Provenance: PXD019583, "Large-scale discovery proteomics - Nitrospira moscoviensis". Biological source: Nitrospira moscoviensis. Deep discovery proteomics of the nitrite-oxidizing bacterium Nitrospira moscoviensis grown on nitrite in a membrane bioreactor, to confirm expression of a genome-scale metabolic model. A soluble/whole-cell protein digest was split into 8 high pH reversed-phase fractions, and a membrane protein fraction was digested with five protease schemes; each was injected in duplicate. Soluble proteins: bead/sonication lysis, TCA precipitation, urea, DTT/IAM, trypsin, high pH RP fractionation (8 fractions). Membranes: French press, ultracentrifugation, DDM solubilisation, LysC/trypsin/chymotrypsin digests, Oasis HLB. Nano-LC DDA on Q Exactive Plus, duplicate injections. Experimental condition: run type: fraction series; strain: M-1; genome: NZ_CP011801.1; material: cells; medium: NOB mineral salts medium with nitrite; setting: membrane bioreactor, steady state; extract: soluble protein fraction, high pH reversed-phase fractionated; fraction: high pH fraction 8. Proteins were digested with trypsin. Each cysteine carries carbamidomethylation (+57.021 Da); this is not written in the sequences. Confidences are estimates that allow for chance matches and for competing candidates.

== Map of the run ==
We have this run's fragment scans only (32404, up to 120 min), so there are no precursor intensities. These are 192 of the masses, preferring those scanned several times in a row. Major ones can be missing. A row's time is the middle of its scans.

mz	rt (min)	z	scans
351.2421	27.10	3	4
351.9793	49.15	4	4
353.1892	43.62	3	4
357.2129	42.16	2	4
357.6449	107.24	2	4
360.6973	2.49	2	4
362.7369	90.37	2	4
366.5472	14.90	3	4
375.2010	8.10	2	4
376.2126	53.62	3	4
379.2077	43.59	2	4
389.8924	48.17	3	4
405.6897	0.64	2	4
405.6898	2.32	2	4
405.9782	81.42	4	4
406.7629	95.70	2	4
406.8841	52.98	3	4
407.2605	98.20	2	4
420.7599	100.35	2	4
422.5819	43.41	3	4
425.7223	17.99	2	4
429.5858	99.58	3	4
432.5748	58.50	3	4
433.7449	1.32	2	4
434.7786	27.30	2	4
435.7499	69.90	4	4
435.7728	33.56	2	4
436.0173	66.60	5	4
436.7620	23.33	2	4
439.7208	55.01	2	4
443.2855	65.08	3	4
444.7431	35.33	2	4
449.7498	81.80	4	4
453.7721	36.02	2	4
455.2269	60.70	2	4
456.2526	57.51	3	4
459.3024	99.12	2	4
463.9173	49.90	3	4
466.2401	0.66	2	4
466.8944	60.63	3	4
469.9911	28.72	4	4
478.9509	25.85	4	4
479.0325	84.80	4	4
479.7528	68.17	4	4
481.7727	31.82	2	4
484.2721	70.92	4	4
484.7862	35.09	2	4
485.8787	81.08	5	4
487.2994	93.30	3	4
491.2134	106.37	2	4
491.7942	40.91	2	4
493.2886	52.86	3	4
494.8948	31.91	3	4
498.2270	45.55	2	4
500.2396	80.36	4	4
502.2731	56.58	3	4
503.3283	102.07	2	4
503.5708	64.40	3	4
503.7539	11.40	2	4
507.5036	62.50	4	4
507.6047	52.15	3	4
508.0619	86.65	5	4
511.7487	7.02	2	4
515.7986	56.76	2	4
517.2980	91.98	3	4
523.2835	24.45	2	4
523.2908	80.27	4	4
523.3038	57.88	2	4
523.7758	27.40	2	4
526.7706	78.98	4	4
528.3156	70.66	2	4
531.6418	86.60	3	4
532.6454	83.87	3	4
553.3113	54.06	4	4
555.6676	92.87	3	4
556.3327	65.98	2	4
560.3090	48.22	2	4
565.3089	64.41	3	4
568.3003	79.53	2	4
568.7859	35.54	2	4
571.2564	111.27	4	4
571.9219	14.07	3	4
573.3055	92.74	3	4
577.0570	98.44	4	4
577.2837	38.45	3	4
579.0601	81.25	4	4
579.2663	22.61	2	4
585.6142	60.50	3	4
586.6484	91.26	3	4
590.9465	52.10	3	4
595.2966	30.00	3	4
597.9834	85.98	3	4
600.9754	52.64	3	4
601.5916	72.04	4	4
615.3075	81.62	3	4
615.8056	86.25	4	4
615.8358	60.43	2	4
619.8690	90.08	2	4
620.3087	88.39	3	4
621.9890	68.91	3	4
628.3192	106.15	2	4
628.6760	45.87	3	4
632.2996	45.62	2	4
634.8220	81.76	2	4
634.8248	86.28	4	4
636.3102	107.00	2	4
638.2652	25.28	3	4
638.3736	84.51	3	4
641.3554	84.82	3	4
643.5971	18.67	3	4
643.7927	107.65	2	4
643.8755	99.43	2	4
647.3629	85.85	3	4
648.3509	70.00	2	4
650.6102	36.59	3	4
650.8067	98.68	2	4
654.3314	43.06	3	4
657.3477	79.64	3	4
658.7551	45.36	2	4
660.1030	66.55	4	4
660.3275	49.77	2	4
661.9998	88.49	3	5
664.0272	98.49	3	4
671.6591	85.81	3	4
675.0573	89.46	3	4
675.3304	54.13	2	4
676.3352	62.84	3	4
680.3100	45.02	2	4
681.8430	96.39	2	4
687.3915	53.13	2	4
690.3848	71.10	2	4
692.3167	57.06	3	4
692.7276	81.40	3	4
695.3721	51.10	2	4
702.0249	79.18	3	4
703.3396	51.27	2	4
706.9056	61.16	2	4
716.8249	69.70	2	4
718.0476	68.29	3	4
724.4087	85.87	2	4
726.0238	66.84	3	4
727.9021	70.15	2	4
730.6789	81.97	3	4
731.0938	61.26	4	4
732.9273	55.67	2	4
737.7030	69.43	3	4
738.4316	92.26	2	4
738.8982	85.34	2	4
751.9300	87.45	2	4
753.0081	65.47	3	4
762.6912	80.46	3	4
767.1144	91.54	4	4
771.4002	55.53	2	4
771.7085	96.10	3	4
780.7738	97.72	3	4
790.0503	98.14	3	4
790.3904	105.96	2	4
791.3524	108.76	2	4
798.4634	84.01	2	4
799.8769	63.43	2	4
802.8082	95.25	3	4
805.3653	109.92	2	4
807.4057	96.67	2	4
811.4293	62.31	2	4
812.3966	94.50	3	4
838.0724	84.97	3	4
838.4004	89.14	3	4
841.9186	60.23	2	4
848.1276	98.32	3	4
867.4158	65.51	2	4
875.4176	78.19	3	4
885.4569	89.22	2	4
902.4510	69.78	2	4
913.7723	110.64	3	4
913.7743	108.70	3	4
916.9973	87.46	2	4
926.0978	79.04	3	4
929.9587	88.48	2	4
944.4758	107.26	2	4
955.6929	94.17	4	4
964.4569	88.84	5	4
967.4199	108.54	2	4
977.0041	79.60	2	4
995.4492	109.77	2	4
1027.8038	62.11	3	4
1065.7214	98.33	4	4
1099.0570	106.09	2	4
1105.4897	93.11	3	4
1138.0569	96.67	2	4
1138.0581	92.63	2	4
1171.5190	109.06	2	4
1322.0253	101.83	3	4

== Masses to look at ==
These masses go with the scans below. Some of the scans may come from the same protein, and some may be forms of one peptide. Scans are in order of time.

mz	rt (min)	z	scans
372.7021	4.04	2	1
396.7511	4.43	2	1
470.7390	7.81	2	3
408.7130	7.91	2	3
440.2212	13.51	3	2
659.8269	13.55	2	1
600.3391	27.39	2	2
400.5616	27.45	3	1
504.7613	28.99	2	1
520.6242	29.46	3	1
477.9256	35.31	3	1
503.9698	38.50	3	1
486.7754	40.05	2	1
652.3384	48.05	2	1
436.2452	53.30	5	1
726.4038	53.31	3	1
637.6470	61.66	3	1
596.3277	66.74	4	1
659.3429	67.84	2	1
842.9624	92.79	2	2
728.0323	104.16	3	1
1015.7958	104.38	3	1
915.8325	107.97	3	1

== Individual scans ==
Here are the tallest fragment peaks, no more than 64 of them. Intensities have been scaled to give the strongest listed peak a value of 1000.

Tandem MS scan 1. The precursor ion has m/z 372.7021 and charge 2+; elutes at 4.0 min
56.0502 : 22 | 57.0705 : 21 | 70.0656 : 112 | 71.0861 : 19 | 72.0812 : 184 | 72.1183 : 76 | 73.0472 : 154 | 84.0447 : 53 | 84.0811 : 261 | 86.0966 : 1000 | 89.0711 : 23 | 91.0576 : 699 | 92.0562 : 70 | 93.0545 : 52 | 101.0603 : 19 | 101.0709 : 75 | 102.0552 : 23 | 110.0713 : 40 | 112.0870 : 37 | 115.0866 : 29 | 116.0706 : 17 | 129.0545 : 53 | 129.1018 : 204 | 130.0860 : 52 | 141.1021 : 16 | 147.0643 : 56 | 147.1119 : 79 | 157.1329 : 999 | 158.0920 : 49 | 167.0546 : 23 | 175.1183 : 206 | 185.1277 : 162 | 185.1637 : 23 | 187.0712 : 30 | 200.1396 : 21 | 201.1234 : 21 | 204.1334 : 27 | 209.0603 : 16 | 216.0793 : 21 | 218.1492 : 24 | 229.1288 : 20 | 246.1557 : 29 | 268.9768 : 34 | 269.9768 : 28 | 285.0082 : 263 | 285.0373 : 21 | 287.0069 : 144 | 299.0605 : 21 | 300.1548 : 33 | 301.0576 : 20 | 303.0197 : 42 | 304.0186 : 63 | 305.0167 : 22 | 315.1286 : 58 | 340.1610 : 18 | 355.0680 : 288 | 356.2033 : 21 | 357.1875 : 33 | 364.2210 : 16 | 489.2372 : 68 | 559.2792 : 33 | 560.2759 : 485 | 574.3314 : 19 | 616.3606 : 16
Peak annotations: 84.04 -> imm(Q-NH3), 86.10 -> imm(L/I), 101.07 -> imm(Q), 112.09 -> imm(R-NH3), 157.13 -> a2, 158.09 -> y1-NH3, 175.12 -> y1, 185.13 -> b2, 187.07 -> int AD, 229.13 -> y2-NH3, 246.16 -> y2, 300.15 -> int IAD, 315.13 -> int ADQ, 356.20 -> y3-H2O, 357.19 -> y3-NH3, 489.24 -> y4, 560.28 -> y5
Candidates:
1. AIADQAR (good, 90%)
Protein: RNA polymerase sigma factor SigA (rpoD, A0A0K2G9K6)

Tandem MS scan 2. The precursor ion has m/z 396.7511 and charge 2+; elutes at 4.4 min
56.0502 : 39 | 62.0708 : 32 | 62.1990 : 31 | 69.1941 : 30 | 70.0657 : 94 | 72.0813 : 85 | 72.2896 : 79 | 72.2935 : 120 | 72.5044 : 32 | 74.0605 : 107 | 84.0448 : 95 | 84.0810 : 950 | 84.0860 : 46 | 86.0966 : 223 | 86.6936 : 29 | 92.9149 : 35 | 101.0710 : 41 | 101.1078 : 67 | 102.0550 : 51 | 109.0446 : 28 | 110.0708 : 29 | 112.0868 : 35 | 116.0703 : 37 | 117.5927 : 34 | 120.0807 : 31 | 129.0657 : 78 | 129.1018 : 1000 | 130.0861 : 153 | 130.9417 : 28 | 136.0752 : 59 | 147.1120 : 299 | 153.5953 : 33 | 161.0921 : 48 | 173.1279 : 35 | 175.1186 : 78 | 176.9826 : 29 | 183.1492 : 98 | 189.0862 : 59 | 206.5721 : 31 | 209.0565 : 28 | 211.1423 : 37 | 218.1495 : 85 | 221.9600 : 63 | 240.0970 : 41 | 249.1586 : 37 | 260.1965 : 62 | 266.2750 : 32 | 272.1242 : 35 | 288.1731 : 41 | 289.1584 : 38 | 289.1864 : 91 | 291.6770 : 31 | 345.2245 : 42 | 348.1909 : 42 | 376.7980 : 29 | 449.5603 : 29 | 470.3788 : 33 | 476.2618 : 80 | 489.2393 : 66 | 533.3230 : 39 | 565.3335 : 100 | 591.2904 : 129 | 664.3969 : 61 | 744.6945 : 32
Peak annotations: 72.08 -> imm(V), 84.08 -> imm(K-NH3), 86.10 -> imm(L/I), 101.11 -> a1, 129.10 -> y1-H2O, 130.09 -> y1-NH3, 136.08 -> imm(Y), 147.11 -> y1, 211.14 -> b2-NH3, 218.15 -> y2, 289.19 -> y3, 348.19 -> int YLA, 565.33 -> y5, 664.40 -> y6
Candidates:
1. KVYLAAK (firm, 99%)
Protein: RNA polymerase sigma factor SigA (rpoD, A0A0K2G9K6)

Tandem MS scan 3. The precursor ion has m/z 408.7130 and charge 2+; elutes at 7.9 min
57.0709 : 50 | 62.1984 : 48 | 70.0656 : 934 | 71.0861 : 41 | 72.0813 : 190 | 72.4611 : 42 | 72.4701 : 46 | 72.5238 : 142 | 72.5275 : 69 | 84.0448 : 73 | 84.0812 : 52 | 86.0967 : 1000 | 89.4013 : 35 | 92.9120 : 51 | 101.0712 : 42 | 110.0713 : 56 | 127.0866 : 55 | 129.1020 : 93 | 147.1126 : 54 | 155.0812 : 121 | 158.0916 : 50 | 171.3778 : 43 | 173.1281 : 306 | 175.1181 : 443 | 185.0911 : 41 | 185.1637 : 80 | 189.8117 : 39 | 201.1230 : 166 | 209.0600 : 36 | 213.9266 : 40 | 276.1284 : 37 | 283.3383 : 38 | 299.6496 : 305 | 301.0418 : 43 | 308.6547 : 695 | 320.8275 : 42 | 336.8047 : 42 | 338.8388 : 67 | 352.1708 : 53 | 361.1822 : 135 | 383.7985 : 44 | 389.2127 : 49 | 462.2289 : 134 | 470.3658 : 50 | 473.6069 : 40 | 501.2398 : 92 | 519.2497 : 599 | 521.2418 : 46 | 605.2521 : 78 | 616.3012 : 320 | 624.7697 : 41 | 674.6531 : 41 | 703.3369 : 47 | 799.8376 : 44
Peak annotations: 70.07 -> imm(P), 86.10 -> imm(L/I), 127.09 -> int PG-CO, 155.08 -> int PG, 158.09 -> y1-NH3, 173.13 -> a2, 175.12 -> y1, 185.09 -> int SP, 201.12 -> b2, 299.65 -> y6-H2O++, 308.65 -> y6++, 352.17 -> y7++, 361.18 -> y3, 462.23 -> y4, 501.24 -> y5-H2O, 519.25 -> y5, 616.30 -> y6, 703.34 -> y7
Candidates:
1. ISPGTADR (firm, 99%)
Protein: NADH-quinone oxidoreductase, membrane subunit L (nuoL, A0A0K2G6W3)

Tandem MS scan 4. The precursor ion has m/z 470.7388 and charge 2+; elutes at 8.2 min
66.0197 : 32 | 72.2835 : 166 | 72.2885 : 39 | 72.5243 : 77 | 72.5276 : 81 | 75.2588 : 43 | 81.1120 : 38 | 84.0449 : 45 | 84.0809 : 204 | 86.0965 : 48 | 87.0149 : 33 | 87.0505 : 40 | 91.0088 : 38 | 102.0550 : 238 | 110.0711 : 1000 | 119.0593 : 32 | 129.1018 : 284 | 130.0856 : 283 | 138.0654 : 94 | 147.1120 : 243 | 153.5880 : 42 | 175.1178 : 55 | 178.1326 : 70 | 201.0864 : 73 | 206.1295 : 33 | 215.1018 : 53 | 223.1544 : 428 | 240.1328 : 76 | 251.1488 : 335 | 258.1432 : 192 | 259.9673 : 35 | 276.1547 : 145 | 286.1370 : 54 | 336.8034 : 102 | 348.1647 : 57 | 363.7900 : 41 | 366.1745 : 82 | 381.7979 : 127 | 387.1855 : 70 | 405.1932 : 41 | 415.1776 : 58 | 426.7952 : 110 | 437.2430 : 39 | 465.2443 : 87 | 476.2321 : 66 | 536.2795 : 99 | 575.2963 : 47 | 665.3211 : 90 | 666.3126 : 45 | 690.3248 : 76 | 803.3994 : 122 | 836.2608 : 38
Peak annotations: 84.04 -> imm(E-H2O), 84.08 -> imm(K-NH3), 86.10 -> imm(L/I), 102.06 -> imm(E), 110.07 -> imm(H), 129.10 -> y1-H2O, 130.09 -> y1-NH3, 147.11 -> y1, 201.09 -> int AE, 215.10 -> int DV, 223.15 -> a2, 251.15 -> b2, 258.14 -> y2-H2O, 276.15 -> y2, 286.14 -> int DVA, 348.16 -> b3-H2O, 366.17 -> b3, 387.19 -> y3-H2O, 405.19 -> y3, 415.18 -> int DVAE, 465.24 -> b4, 476.23 -> y4, 536.28 -> b5, 575.30 -> y5, 665.32 -> b6, 690.32 -> y6
Candidates:
1. HLDVAEEK (firm, 99%)
Protein: RNA polymerase sigma factor SigA (rpoD, A0A0K2G9K6)

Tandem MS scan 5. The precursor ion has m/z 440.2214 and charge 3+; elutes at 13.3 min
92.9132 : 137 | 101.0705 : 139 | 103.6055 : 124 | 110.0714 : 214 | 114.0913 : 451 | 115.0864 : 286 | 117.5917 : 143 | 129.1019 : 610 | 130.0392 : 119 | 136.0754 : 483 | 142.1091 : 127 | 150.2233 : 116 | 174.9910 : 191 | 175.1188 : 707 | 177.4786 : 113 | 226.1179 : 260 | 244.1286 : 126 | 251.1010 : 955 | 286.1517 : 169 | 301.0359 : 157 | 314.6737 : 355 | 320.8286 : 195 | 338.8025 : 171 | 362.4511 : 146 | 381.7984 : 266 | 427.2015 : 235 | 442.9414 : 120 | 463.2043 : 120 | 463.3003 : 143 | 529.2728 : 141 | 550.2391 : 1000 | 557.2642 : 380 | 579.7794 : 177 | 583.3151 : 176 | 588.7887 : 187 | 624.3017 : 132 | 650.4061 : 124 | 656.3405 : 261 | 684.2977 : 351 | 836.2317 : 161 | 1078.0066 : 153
Peak annotations: 101.07 -> imm(Q), 115.09 -> a2, 175.12 -> y1, 244.13 -> a3, 286.15 -> y2-NH3, 463.20 -> y3, 529.27 -> a5, 550.24 -> y4, 557.26 -> b5, 579.78 -> y9-H2O++, 588.79 -> y9++, 624.30 -> y10++, 656.34 -> b6
Candidates:
1. AAEREVISCQR (firm, 99%)
Protein: RNA polymerase sigma factor SigA (rpoD, A0A0K2G9K6)

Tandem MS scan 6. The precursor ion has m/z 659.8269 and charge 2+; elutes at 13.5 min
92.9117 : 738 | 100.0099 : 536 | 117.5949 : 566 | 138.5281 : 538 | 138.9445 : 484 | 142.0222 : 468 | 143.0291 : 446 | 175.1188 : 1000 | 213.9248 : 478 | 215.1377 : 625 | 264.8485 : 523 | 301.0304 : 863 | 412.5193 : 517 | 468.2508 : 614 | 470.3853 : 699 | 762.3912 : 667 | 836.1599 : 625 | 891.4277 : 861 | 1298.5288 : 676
Peak annotations: 175.12 -> y1, 762.39 -> y6, 891.43 -> y7
Candidates:
1. AAEREVISCQR (good, 90%)
Protein: RNA polymerase sigma factor SigA (rpoD, A0A0K2G9K6)

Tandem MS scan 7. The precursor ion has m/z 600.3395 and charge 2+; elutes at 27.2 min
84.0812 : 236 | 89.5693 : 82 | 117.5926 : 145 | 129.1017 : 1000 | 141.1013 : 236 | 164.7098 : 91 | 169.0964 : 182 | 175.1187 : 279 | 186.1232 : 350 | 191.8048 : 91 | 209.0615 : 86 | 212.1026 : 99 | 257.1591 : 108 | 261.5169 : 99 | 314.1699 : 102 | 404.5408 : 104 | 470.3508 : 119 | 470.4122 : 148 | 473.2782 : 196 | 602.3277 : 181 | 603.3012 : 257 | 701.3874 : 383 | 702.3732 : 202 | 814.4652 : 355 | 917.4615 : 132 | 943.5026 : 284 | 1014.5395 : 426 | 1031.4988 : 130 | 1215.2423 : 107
Peak annotations: 84.08 -> imm(K-NH3), 169.10 -> b2-NH3, 175.12 -> y1, 186.12 -> b2, 257.16 -> b3, 314.17 -> int AEL, 473.28 -> y4, 602.33 -> y5, 701.39 -> y6, 814.47 -> y7, 943.50 -> y8, 1014.54 -> y9
Candidates:
1. GKAELVEANLR (firm, 99%)
Protein: RNA polymerase sigma factor SigA (rpoD, A0A0K2G9K6)
Likely also present: APNNTVGELER (2+), giving 603.30 -> y5, 702.37 -> y6, 917.46 -> y8, 1031.50 -> y9

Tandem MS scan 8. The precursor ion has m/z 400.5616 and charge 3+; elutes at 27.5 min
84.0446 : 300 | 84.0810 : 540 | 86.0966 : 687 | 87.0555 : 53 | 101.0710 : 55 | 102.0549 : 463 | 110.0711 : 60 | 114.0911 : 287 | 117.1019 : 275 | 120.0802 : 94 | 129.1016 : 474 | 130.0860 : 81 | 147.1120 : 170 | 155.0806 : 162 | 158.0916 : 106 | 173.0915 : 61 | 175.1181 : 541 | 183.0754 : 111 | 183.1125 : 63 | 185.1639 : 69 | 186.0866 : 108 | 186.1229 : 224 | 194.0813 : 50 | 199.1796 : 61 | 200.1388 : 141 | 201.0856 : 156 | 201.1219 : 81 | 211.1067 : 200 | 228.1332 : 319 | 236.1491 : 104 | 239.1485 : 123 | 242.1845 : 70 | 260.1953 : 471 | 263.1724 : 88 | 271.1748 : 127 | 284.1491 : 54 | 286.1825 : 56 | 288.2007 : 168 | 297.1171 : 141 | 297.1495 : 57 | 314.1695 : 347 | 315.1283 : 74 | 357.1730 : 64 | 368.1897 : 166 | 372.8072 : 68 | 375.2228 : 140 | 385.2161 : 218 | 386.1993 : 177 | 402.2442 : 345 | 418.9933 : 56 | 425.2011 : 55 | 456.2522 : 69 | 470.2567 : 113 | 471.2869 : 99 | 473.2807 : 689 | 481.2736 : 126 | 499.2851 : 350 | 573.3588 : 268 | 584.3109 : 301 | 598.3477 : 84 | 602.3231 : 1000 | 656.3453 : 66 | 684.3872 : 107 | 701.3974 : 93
Same neutral mass as scan 7, in a different charge state and at about the same time. The peaks in common include that scan's b2, y1, y4, y5 and y6.
Peak annotations: 84.04 -> imm(E-H2O), 84.08 -> imm(K-NH3), 86.10 -> imm(L/I), 87.06 -> imm(N), 102.05 -> imm(E), 120.08 -> b3-H2O++, 158.09 -> y1-NH3, 173.09 -> int AE-CO, 175.12 -> y1, 183.08 -> int AE-H2O, 186.09 -> int AN, 186.12 -> b2, 200.14 -> int KA, 201.09 -> int AE, 228.13 -> int NL, 239.15 -> b3-H2O, 271.17 -> y2-NH3, 288.20 -> y2, 297.12 -> int EAN-H2O, 314.17 -> int AEL, 315.13 -> int EAN, 368.19 -> b4-H2O, 385.22 -> y3-NH3, 386.20 -> b4, 402.24 -> y3, 456.25 -> y4-NH3, 471.29 -> a5, 473.28 -> y4, 481.27 -> b5-H2O, 499.29 -> b5, 584.31 -> y5-H2O, 598.35 -> b6, 602.32 -> y5, 701.40 -> y6
Candidates:
1. GKAELVEANLR (firm, 99%)
Protein: RNA polymerase sigma factor SigA (rpoD, A0A0K2G9K6)

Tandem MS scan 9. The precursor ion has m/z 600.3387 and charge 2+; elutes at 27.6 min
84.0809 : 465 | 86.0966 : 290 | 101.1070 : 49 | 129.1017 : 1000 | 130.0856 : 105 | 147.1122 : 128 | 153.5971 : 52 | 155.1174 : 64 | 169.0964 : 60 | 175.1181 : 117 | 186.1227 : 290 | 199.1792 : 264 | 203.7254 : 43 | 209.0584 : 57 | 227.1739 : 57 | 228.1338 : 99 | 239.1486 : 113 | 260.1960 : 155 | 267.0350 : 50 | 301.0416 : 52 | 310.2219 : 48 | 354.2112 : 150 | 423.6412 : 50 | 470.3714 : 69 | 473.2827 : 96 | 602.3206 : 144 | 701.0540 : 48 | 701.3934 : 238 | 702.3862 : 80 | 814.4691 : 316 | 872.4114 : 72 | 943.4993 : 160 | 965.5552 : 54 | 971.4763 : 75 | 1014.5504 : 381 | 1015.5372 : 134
Same neutral mass as scan 8, in a different charge state and at about the same time. The peaks in common include that scan's b2, y1, y4, y5 and y6.
Peak annotations: 84.08 -> imm(K-NH3), 86.10 -> imm(L/I), 101.11 -> imm(K), 169.10 -> b2-NH3, 175.12 -> y1, 186.12 -> b2, 239.15 -> b3-H2O, 473.28 -> y4, 602.32 -> y5, 701.39 -> y6, 814.47 -> y7, 943.50 -> y8, 1014.55 -> y9
Candidates:
1. GKAELVEANLR (firm, 99%)
Protein: RNA polymerase sigma factor SigA (rpoD, A0A0K2G9K6)

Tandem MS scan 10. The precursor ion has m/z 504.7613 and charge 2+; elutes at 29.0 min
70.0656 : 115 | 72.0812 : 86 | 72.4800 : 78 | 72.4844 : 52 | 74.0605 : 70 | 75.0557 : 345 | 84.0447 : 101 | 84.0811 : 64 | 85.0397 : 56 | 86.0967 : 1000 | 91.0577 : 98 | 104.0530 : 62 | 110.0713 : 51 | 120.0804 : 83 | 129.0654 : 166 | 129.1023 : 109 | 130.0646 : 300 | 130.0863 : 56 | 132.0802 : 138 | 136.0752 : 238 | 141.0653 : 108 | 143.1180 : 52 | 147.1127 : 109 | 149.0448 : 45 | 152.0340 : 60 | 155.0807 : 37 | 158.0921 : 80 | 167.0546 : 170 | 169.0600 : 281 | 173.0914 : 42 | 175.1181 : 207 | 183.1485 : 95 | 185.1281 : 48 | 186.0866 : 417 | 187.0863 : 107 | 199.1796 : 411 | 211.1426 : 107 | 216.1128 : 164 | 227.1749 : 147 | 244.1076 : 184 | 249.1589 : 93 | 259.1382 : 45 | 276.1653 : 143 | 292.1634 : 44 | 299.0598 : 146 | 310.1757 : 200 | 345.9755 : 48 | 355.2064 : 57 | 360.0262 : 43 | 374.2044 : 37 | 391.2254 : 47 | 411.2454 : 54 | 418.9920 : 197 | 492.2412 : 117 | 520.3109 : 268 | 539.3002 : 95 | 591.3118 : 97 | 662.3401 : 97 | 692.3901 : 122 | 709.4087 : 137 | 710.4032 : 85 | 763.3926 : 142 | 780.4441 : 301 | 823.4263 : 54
Peak annotations: 70.07 -> imm(P), 74.06 -> imm(T), 84.04 -> imm(Q-NH3), 84.08 -> imm(K-NH3), 86.10 -> imm(L/I), 104.05 -> imm(M), 129.10 -> y1-H2O, 130.09 -> y1-NH3, 136.08 -> imm(Y), 147.11 -> y1, 158.09 -> a2, 169.06 -> b2-NH3, 186.09 -> b2, 292.16 -> y2-H2O, 310.18 -> y2, 374.20 -> int PIY, 520.31 -> y4, 692.39 -> y6, 823.43 -> y7
Candidates:
1. GQMTAPIYK (firm, 99%)
Protein: Putative Nudix hydrolase, MutT family (NITMOv2_2319, A0A0K2GCZ2)
Likely also present: LLAGLQHVR (2+), giving 175.12 -> y1, 227.17 -> b2, 411.25 -> y3, 539.30 -> y4, 709.41 -> y6, 780.44 -> y7

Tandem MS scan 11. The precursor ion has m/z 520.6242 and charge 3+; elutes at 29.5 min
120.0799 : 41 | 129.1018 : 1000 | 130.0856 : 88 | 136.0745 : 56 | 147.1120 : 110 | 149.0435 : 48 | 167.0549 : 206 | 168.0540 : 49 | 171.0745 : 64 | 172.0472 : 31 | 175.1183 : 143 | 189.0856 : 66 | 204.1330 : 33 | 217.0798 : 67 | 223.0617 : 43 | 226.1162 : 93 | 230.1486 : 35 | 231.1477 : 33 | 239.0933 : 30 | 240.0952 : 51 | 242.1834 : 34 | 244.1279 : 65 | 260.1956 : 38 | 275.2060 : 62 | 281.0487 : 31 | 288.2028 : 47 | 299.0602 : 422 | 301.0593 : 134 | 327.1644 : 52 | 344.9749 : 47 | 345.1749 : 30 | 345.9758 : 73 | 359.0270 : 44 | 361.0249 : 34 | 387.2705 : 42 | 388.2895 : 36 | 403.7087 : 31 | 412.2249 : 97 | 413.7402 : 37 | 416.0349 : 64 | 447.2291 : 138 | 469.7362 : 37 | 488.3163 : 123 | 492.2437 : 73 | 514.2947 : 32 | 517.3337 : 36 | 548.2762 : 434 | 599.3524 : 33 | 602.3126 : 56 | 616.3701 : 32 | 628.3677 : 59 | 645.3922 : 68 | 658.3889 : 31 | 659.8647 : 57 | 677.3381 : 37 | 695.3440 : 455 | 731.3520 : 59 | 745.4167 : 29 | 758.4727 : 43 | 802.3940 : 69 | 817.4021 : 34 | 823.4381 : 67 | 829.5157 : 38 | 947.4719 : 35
Peak annotations: 129.10 -> y1-H2O, 130.09 -> y1-NH3, 147.11 -> y1, 230.15 -> b2, 275.21 -> y2, 388.29 -> y3, 517.33 -> y4, 602.31 -> b6, 628.37 -> y5-NH3, 645.39 -> y5, 731.35 -> b7, 758.47 -> y6, 802.39 -> b8, 829.52 -> y7
Candidates:
1. KTGVSEEALQEIKK (good, 90%)
Protein: RNA polymerase sigma factor SigA (rpoD, A0A0K2G9K6)
Likely also present: TKGNLTSDEQTVLR (3+), giving 175.12 -> y1, 288.20 -> y2, 387.27 -> y3, 488.32 -> y4, 514.29 -> b5, 616.37 -> y5, 745.42 -> y6, 817.40 -> b8, 947.47 -> y8

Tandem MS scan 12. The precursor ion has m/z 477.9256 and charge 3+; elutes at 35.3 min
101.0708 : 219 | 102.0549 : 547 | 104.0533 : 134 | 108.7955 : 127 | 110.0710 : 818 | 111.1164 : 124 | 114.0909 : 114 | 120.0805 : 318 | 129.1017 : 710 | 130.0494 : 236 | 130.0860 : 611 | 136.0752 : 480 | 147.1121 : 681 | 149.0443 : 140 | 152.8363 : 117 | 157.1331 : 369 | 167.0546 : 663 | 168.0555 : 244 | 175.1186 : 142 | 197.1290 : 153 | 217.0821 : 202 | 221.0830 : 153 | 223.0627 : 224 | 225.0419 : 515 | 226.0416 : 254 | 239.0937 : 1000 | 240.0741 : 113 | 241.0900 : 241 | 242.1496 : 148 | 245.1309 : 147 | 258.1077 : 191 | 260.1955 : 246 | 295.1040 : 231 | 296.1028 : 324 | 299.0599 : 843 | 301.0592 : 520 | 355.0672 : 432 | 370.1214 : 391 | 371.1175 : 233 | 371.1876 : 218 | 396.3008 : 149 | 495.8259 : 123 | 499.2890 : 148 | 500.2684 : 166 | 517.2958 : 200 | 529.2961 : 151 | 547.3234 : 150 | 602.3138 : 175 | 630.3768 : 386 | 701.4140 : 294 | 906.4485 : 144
Compared with scan 11, this peptide measures about 128.10 Da lighter. The peaks in common include scan 11's b6 and y1. Shifted by that mass: that scan's y3 to 260.20 (y2 here), y5 to 517.30 (y4 here), y6 to 630.38 (y5 here), y7 to 701.41 (y6 here).
Peak annotations: 101.07 -> imm(Q), 102.05 -> imm(E), 129.10 -> y1-H2O, 130.09 -> y1-NH3, 147.11 -> y1, 260.20 -> y2, 499.29 -> y4-H2O, 500.27 -> y4-NH3, 517.30 -> y4, 602.31 -> b6, 630.38 -> y5, 701.41 -> y6
Candidates:
1. KTGVSEEALQEIK (firm, 99%)
Protein: RNA polymerase sigma factor SigA (rpoD, A0A0K2G9K6)

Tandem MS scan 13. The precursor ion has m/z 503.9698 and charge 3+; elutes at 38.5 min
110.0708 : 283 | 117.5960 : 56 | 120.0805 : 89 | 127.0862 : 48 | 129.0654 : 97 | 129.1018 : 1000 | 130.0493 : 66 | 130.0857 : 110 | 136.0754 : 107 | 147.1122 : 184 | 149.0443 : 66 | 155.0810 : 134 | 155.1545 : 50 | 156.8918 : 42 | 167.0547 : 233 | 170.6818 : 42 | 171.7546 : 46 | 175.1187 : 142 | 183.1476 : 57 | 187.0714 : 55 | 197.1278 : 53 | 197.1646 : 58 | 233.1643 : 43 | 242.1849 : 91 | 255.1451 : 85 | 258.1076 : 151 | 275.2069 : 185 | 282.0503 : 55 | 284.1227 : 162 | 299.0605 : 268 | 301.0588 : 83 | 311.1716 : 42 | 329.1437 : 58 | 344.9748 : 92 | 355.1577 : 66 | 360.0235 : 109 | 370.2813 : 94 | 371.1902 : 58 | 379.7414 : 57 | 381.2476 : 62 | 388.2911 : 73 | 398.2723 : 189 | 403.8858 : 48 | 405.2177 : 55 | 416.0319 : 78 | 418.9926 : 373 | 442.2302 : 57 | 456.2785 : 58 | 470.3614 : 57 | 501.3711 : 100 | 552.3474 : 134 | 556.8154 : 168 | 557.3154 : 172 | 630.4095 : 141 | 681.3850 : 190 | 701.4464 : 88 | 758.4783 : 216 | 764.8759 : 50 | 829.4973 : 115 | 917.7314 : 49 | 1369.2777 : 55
Peak annotations: 129.10 -> y1-H2O, 130.09 -> y1-NH3, 147.11 -> y1, 242.18 -> b2, 258.11 -> int GEA, 275.21 -> y2, 284.12 -> int PGE, 311.17 -> int GVPG, 329.14 -> int EAGA, 355.16 -> int PGEA, 370.28 -> y3-H2O, 371.19 -> int GAEL, 379.74 -> y7++, 381.25 -> b4-NH3, 388.29 -> y3, 398.27 -> b4, 501.37 -> y4, 552.35 -> b6, 556.82 -> y11++, 557.32 -> y11++ 13C, 630.41 -> y5, 681.39 -> b7, 701.45 -> y6, 758.48 -> y7, 829.50 -> y8
Candidates:
1. KIGVPGEAGAELLKK (firm, 99%)
Protein: RNA polymerase sigma factor SigA (rpoD, A0A0K2G9K6)

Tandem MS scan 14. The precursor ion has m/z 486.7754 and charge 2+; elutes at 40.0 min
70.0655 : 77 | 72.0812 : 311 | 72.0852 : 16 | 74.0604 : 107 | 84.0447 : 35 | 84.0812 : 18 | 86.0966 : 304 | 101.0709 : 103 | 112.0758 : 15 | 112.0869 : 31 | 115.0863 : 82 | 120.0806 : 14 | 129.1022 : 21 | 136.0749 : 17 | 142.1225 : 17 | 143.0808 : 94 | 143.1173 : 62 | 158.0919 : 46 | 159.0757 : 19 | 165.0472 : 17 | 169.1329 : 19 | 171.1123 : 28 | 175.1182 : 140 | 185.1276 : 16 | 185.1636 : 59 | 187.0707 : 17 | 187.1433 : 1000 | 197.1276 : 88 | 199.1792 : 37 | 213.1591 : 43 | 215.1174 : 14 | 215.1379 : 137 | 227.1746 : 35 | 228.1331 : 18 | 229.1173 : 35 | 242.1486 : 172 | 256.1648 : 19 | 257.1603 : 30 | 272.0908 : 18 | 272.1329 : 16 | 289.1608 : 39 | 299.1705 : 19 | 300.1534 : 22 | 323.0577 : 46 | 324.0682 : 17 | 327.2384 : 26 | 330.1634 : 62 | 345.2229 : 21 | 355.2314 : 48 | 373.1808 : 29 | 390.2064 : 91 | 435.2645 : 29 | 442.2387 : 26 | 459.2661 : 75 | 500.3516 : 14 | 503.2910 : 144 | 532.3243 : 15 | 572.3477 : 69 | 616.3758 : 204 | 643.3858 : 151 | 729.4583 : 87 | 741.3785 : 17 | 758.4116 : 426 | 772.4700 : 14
Peak annotations: 72.08 -> imm(V), 74.06 -> a1, 86.10 -> imm(L/I), 112.09 -> imm(R-NH3), 143.12 -> int AV-CO, 158.09 -> y1-NH3, 159.08 -> int DA-CO, 171.11 -> int AV, 175.12 -> y1, 185.13 -> int AL, 187.07 -> int DA, 187.14 -> a2, 197.13 -> b2-H2O, 215.14 -> b2, 228.13 -> int LN, 229.12 -> int LD, 257.16 -> y2-NH3, 299.17 -> int ALN, 300.15 -> int LDA, 330.16 -> b3, 345.22 -> y3, 442.24 -> y4-NH3, 459.27 -> y4, 572.35 -> y5, 643.39 -> y6, 741.38 -> y7-NH3, 758.41 -> y7
Candidates:
1. TLDALNAVR (firm, 99%)
Protein: RNA polymerase sigma factor SigA (rpoD, A0A0K2G9K6)

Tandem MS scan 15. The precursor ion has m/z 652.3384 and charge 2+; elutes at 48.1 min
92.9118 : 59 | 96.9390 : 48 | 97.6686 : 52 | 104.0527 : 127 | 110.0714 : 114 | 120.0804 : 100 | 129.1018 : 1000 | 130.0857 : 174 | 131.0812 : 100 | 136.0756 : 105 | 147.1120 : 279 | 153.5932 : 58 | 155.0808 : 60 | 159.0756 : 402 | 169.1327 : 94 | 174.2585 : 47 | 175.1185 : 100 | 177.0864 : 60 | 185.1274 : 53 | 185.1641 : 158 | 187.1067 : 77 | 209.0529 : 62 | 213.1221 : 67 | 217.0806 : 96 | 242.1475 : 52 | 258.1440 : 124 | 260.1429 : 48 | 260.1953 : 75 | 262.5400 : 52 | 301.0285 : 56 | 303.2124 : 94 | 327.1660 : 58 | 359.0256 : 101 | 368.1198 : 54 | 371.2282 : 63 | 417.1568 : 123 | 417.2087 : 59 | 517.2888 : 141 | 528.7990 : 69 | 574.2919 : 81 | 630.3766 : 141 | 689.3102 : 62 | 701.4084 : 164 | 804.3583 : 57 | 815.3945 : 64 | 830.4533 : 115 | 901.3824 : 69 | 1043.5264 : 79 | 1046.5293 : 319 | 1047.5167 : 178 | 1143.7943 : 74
Compared with scan 12, this peptide measures about 128.09 Da lighter. The peaks in common include that scan's y1, y2, y4, y5 and y6.
Peak annotations: 129.10 -> y1-H2O, 130.09 -> y1-NH3, 131.08 -> a2, 147.11 -> y1, 159.08 -> b2, 258.14 -> b3, 260.20 -> y2, 327.17 -> b4-H2O, 371.23 -> y3-H2O, 417.16 -> int SEEA, 517.29 -> y4, 630.38 -> y5, 701.41 -> y6, 830.45 -> y7, 1046.53 -> y9
Candidates:
1. TGVSEEALQEIK (firm, 99%)
Protein: RNA polymerase sigma factor SigA (rpoD, A0A0K2G9K6)

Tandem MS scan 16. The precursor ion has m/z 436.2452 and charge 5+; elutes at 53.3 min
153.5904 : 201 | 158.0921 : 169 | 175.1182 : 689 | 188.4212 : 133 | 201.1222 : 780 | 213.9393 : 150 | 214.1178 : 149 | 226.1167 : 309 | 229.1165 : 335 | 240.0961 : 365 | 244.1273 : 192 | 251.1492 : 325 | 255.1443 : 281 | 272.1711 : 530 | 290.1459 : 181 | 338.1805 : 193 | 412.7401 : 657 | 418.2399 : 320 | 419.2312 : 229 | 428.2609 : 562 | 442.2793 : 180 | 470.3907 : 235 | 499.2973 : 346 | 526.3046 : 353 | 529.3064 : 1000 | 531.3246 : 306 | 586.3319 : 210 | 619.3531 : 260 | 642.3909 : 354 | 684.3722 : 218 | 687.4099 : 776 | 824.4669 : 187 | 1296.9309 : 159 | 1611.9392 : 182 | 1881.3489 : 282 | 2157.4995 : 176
Peak annotations: 158.09 -> y1-NH3, 175.12 -> y1, 240.10 -> b2-NH3, 290.15 -> y2, 338.18 -> b3-H2O, 412.74 -> y7++, 418.24 -> y3, 526.30 -> y9++, 531.32 -> y4, 619.35 -> y11++, 687.41 -> y6, 824.47 -> y7
Candidates:
1. QQVVDKIESVNLHGVLKDR (good, 90%)
Protein: RNA polymerase sigma factor SigA (rpoD, A0A0K2G9K6)

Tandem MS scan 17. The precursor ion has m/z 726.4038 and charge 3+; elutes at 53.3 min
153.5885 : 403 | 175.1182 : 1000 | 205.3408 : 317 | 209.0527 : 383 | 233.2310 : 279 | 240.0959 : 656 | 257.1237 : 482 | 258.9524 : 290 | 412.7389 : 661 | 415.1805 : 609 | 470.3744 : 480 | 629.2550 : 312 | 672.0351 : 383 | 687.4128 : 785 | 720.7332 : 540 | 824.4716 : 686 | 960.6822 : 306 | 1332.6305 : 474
Same neutral mass as scan 16, at another charge and at about the same time. Recurring here: that scan's y1, y6, y7 and y7++.
Peak annotations: 175.12 -> y1, 240.10 -> b2-NH3, 257.12 -> b2, 412.74 -> y7++, 687.41 -> y6, 720.73 -> precursor-NH3+++, 824.47 -> y7
Candidates:
1. QQVVDKIESVNLHGVLKDR (tentative, 60%)
Protein: RNA polymerase sigma factor SigA (rpoD, A0A0K2G9K6), if the peptide is right

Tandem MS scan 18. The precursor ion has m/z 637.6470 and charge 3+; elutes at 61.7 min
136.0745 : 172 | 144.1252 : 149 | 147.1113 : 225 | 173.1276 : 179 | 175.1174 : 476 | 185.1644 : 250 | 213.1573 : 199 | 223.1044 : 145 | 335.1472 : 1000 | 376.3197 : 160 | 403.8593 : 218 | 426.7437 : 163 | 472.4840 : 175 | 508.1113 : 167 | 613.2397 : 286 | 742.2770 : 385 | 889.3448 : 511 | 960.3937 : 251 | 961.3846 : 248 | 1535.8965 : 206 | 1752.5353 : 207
Peak annotations: 136.07 -> imm(Y), 175.12 -> y1, 185.16 -> a2, 213.16 -> b2, 335.15 -> y2, 426.74 -> b8++, 613.24 -> y4, 742.28 -> y5, 889.34 -> y6, 960.39 -> y7
Candidates:
1. LVLKGEDPVAFEYDCR (firm, 99%)
Protein: Succinate dehydrogenase/fumarate reductase, Fe-S protein subunit (sdhB, A0A0K2GJ86)

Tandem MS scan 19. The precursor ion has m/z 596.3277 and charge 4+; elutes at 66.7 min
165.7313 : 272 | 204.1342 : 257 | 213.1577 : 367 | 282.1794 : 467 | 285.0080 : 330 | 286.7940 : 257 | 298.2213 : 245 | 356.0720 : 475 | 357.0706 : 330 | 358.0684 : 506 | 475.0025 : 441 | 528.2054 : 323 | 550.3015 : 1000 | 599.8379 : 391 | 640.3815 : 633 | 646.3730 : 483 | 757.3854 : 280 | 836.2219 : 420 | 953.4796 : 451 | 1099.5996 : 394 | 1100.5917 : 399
Peak annotations: 550.30 -> y10++, 599.84 -> y11++, 640.38 -> b5, 1099.60 -> y10
Candidates:
1. IRQLETEEALVPAEEIKDAVK at M+1 (tentative, 60%)
Protein: RNA polymerase sigma factor SigA (rpoD, A0A0K2G9K6), if the peptide is right

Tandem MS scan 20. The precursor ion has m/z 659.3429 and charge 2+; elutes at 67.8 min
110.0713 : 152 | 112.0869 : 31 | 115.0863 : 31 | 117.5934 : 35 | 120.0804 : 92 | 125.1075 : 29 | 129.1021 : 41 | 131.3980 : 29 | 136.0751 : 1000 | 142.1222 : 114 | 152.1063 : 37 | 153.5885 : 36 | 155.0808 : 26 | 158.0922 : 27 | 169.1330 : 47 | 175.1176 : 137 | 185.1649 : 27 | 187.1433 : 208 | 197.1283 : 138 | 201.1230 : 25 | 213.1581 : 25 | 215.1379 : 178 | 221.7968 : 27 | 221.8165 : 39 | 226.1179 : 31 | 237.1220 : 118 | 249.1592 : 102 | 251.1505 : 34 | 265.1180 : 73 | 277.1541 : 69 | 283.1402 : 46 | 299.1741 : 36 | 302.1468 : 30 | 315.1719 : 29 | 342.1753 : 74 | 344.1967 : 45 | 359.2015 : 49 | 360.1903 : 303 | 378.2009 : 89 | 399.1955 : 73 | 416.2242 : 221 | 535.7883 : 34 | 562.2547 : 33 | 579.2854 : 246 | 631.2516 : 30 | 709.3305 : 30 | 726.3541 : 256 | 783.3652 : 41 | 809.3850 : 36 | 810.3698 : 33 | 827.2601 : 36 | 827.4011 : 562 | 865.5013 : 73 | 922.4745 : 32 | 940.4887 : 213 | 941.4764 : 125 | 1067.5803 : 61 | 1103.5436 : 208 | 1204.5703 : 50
Peak annotations: 112.09 -> imm(R-NH3), 120.08 -> imm(F), 136.08 -> imm(Y), 155.08 -> int GP, 158.09 -> y1-NH3, 175.12 -> y1, 187.14 -> a2, 197.13 -> b2-H2O, 215.14 -> b2, 237.12 -> int TY-CO, 249.16 -> int YL-CO, 265.12 -> int TY, 277.15 -> int YL, 342.18 -> y3-NH3, 359.20 -> y3, 360.19 -> b3-H2O, 378.20 -> b3, 399.20 -> y4-NH3, 416.22 -> y4, 562.25 -> y5-NH3, 579.29 -> y5, 709.33 -> y6-NH3, 726.35 -> y6, 809.39 -> y7-H2O, 810.37 -> y7-NH3, 827.40 -> y7, 922.47 -> y8-H2O, 940.49 -> y8, 941.48 -> b8-H2O, 1103.54 -> y9
Candidates:
1. LTYLTFYGPSR (firm, 99%)
Protein: NADH-quinone oxidoreductase, membrane subunit L (nuoL, A0A0K2G6W3)

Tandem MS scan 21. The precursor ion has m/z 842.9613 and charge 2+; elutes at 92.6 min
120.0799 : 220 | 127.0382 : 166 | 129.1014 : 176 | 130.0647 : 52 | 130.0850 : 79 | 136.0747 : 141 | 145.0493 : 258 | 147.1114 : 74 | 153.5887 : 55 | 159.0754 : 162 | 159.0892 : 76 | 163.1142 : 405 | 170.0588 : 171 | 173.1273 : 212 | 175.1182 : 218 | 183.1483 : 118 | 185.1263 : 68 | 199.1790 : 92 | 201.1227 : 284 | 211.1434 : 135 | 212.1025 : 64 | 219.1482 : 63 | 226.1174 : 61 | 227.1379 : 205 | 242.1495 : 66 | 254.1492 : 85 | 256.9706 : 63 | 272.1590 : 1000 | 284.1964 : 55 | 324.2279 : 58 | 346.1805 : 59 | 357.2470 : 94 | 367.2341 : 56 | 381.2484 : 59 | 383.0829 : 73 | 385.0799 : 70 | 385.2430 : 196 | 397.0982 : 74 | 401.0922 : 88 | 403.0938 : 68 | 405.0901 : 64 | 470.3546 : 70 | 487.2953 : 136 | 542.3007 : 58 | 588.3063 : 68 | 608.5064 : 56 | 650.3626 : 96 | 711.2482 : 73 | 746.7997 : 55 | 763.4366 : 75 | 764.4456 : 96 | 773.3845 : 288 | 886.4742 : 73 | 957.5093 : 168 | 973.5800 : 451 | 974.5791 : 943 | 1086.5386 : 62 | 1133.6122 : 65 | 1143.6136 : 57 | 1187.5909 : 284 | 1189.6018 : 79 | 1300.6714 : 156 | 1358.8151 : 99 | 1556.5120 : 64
Peak annotations: 173.13 -> a2, 175.12 -> y1, 201.12 -> b2, 242.15 -> int AIG, 254.15 -> b3-H2O, 272.16 -> b3, 284.20 -> int VAL, 346.18 -> y3, 357.25 -> a4, 367.23 -> b4-H2O, 385.24 -> b4, 588.31 -> y5, 773.38 -> y7, 886.47 -> y8, 957.51 -> y9, 1086.54 -> y10, 1187.59 -> y11, 1300.67 -> y12
Candidates:
1. TVALITEAIGQIEGNR (firm, 99%)
Protein: Uncharacterized protein (NITMOv2_0486, A0A0K2G8L4)

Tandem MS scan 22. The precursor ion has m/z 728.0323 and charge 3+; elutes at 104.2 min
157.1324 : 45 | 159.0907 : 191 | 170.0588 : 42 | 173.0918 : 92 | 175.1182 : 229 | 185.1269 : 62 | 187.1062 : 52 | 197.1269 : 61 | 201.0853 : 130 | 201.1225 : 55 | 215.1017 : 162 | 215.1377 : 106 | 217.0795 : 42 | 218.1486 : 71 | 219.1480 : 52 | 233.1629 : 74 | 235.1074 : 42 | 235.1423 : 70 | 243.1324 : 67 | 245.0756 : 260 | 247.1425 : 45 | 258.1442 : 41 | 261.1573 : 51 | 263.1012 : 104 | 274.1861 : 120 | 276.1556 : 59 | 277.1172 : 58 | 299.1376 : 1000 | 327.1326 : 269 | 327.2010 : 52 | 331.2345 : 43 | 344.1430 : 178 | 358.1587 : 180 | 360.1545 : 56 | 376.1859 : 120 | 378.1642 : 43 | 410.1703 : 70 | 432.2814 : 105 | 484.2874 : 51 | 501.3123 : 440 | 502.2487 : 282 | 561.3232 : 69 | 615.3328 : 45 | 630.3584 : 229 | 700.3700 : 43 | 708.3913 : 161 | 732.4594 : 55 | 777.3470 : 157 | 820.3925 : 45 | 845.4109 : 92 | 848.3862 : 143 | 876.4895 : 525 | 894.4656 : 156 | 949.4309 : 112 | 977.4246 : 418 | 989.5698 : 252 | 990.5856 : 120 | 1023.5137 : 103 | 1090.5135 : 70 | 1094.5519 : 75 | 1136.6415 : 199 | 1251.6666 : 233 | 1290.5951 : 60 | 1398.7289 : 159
Peak annotations: 175.12 -> y1, 187.11 -> int VD-CO, 215.10 -> int VD, 215.14 -> int EL-CO, 217.08 -> int DE-CO, 219.15 -> int FV-CO, 233.16 -> int LF-CO, 235.11 -> int FD-CO, 243.13 -> int EL, 245.08 -> int DE, 247.14 -> int FV, 261.16 -> int LF, 263.10 -> int FD, 299.14 -> a2, 327.13 -> b2, 327.20 -> int PTK, 344.14 -> int VDE, 358.16 -> int DEL, 376.19 -> int LFD, 378.16 -> int YVD, 410.17 -> int FDF, 484.29 -> y4-NH3, 501.31 -> y4, 630.36 -> y5, 876.49 -> y7, 989.57 -> y8, 1136.64 -> y9, 1251.67 -> y10, 1398.73 -> y11
Candidates:
1. YYVDELFDFLFVEPTKR at M+1 (firm, 99%)
Protein: NADH-quinone oxidoreductase, membrane subunit L (nuoL, A0A0K2G6W3)

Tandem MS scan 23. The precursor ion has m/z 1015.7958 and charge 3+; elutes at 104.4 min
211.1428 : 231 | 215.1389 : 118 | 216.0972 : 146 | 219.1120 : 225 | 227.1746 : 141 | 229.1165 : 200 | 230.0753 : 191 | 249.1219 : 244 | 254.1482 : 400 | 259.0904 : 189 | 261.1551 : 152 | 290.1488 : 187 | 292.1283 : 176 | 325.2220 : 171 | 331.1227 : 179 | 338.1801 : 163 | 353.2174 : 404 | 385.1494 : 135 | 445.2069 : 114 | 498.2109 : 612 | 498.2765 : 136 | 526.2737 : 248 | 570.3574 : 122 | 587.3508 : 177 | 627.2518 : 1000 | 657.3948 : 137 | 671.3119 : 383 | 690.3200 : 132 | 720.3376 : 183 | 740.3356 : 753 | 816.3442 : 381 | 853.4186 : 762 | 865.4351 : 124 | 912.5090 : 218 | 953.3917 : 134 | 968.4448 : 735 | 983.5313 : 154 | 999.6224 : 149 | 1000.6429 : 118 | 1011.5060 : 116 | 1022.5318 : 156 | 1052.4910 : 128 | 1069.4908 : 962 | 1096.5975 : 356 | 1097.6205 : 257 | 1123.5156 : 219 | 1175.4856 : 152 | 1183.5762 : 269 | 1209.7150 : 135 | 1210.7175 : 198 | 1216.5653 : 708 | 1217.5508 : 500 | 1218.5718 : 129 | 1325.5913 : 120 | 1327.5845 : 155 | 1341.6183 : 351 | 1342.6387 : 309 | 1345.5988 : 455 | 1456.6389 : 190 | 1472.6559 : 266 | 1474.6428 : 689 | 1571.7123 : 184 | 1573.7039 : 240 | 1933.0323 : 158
Peak annotations: 216.10 -> int TN, 219.11 -> b2, 227.17 -> int LI, 229.12 -> int VE, 230.08 -> int ND, 249.12 -> int FT, 259.09 -> int EE, 290.15 -> b3, 331.12 -> int TND, 338.18 -> y2, 498.21 -> y3, 498.28 -> a5, 526.27 -> b5, 627.25 -> y4, 671.31 -> b13++, 740.34 -> y5, 853.42 -> y6, 968.44 -> y7, 1011.51 -> b10, 1069.49 -> y8, 1216.57 -> y9, 1327.58 -> y10-H2O, 1341.62 -> b13, 1345.60 -> y10, 1456.64 -> y11-H2O, 1472.66 -> b14, 1474.64 -> y11, 1571.71 -> b15, 1573.70 -> y12
Candidates:
1. FAAVHPGPSFTNDMVEEFTDLIECYR (firm, 99%)
Protein: Uncharacterized protein (NITMOv2_0486, A0A0K2G8L4)

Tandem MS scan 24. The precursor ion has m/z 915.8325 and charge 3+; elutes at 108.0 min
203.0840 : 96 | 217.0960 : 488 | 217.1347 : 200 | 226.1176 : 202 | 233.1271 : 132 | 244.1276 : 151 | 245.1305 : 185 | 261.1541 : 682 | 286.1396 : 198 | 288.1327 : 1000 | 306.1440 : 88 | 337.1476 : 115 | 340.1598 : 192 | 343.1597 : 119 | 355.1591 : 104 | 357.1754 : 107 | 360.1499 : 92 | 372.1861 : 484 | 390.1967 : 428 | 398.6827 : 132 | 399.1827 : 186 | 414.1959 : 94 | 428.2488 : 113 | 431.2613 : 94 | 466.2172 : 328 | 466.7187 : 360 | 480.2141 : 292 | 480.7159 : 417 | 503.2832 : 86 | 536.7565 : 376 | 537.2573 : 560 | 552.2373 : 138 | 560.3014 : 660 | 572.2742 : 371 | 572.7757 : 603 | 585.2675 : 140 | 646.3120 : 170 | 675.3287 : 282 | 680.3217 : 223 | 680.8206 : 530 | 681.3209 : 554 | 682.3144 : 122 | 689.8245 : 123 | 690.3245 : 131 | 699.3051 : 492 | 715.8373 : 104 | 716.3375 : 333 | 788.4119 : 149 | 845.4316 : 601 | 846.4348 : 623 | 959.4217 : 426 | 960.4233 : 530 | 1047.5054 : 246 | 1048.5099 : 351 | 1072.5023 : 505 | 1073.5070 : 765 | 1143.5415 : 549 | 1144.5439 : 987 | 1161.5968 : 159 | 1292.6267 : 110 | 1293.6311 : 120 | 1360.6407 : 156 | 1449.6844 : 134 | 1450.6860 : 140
Peak annotations: 286.14 -> b3, 357.18 -> b4, 845.43 -> b9-H2O, 846.43 -> b9-H2O 13C, 1048.51 -> b12
Candidates:
1. DVAAPNPTPAGGSVAALVGALAAALGVMGAR (speculative, 35%)
2. VFAQVGQLSPEMATAIALCLLVGAVGK at M+2 (speculative, 5%)

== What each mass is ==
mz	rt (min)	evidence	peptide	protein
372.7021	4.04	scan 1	AIADQAR	rpoD
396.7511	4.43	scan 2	KVYLAAK	rpoD
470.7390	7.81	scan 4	HLDVAEEK	rpoD
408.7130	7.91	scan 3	ISPGTADR	nuoL
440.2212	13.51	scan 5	AAEREVISCQR	rpoD
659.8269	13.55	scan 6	AAEREVISCQR	rpoD
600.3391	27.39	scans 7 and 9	GKAELVEANLR	rpoD
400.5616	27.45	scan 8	GKAELVEANLR	rpoD
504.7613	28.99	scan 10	GQMTAPIYK	Putative Nudix hydrolase, MutT family (A0A0K2GCZ2)
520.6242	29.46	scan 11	KTGVSEEALQEIKK	rpoD
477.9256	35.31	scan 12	KTGVSEEALQEIK	rpoD
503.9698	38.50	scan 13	KIGVPGEAGAELLKK	rpoD
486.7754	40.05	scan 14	TLDALNAVR	rpoD
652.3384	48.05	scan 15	TGVSEEALQEIK	rpoD
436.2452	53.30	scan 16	QQVVDKIESVNLHGVLKDR	rpoD
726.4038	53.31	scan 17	QQVVDKIESVNLHGVLKDR (uncertain)	rpoD, if the peptide is right
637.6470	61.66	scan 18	LVLKGEDPVAFEYDCR	sdhB
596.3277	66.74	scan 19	IRQLETEEALVPAEEIKDAVK at M+1 (uncertain)	rpoD, if the peptide is right
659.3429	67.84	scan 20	LTYLTFYGPSR	nuoL
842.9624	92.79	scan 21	TVALITEAIGQIEGNR	Uncharacterized protein (A0A0K2G8L4)
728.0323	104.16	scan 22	YYVDELFDFLFVEPTKR at M+1	nuoL
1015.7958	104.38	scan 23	FAAVHPGPSFTNDMVEEFTDLIECYR	Uncharacterized protein (A0A0K2G8L4)
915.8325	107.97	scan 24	DVAAPNPTPAGGSVAALVGALAAALGVMGAR (only a guess)	-

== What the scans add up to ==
- Scans 1, 2, 4, 5, 6, 7, 8, 9, 11, 12, 13, 14, 15 and 16: 11 peptides of RNA polymerase sigma factor SigA (rpoD, A0A0K2G9K6). These scans cover residues 198-206, 241-259, 273-298, 312-331, 355-362, 366-376 and 433-439 of its 605 residues. Scans 17 and 19 may belong here too.
- Scans 3, 20 and 22: 3 peptides of NADH-quinone oxidoreductase, membrane subunit L (nuoL, A0A0K2G6W3). These scans cover residues 432-442, 529-536 and 552-568 of its 657 residues.
- Scans 21 and 23: 2 peptides of Uncharacterized protein (NITMOv2_0486, A0A0K2G8L4). These scans cover residues 46-87 of its 107 residues.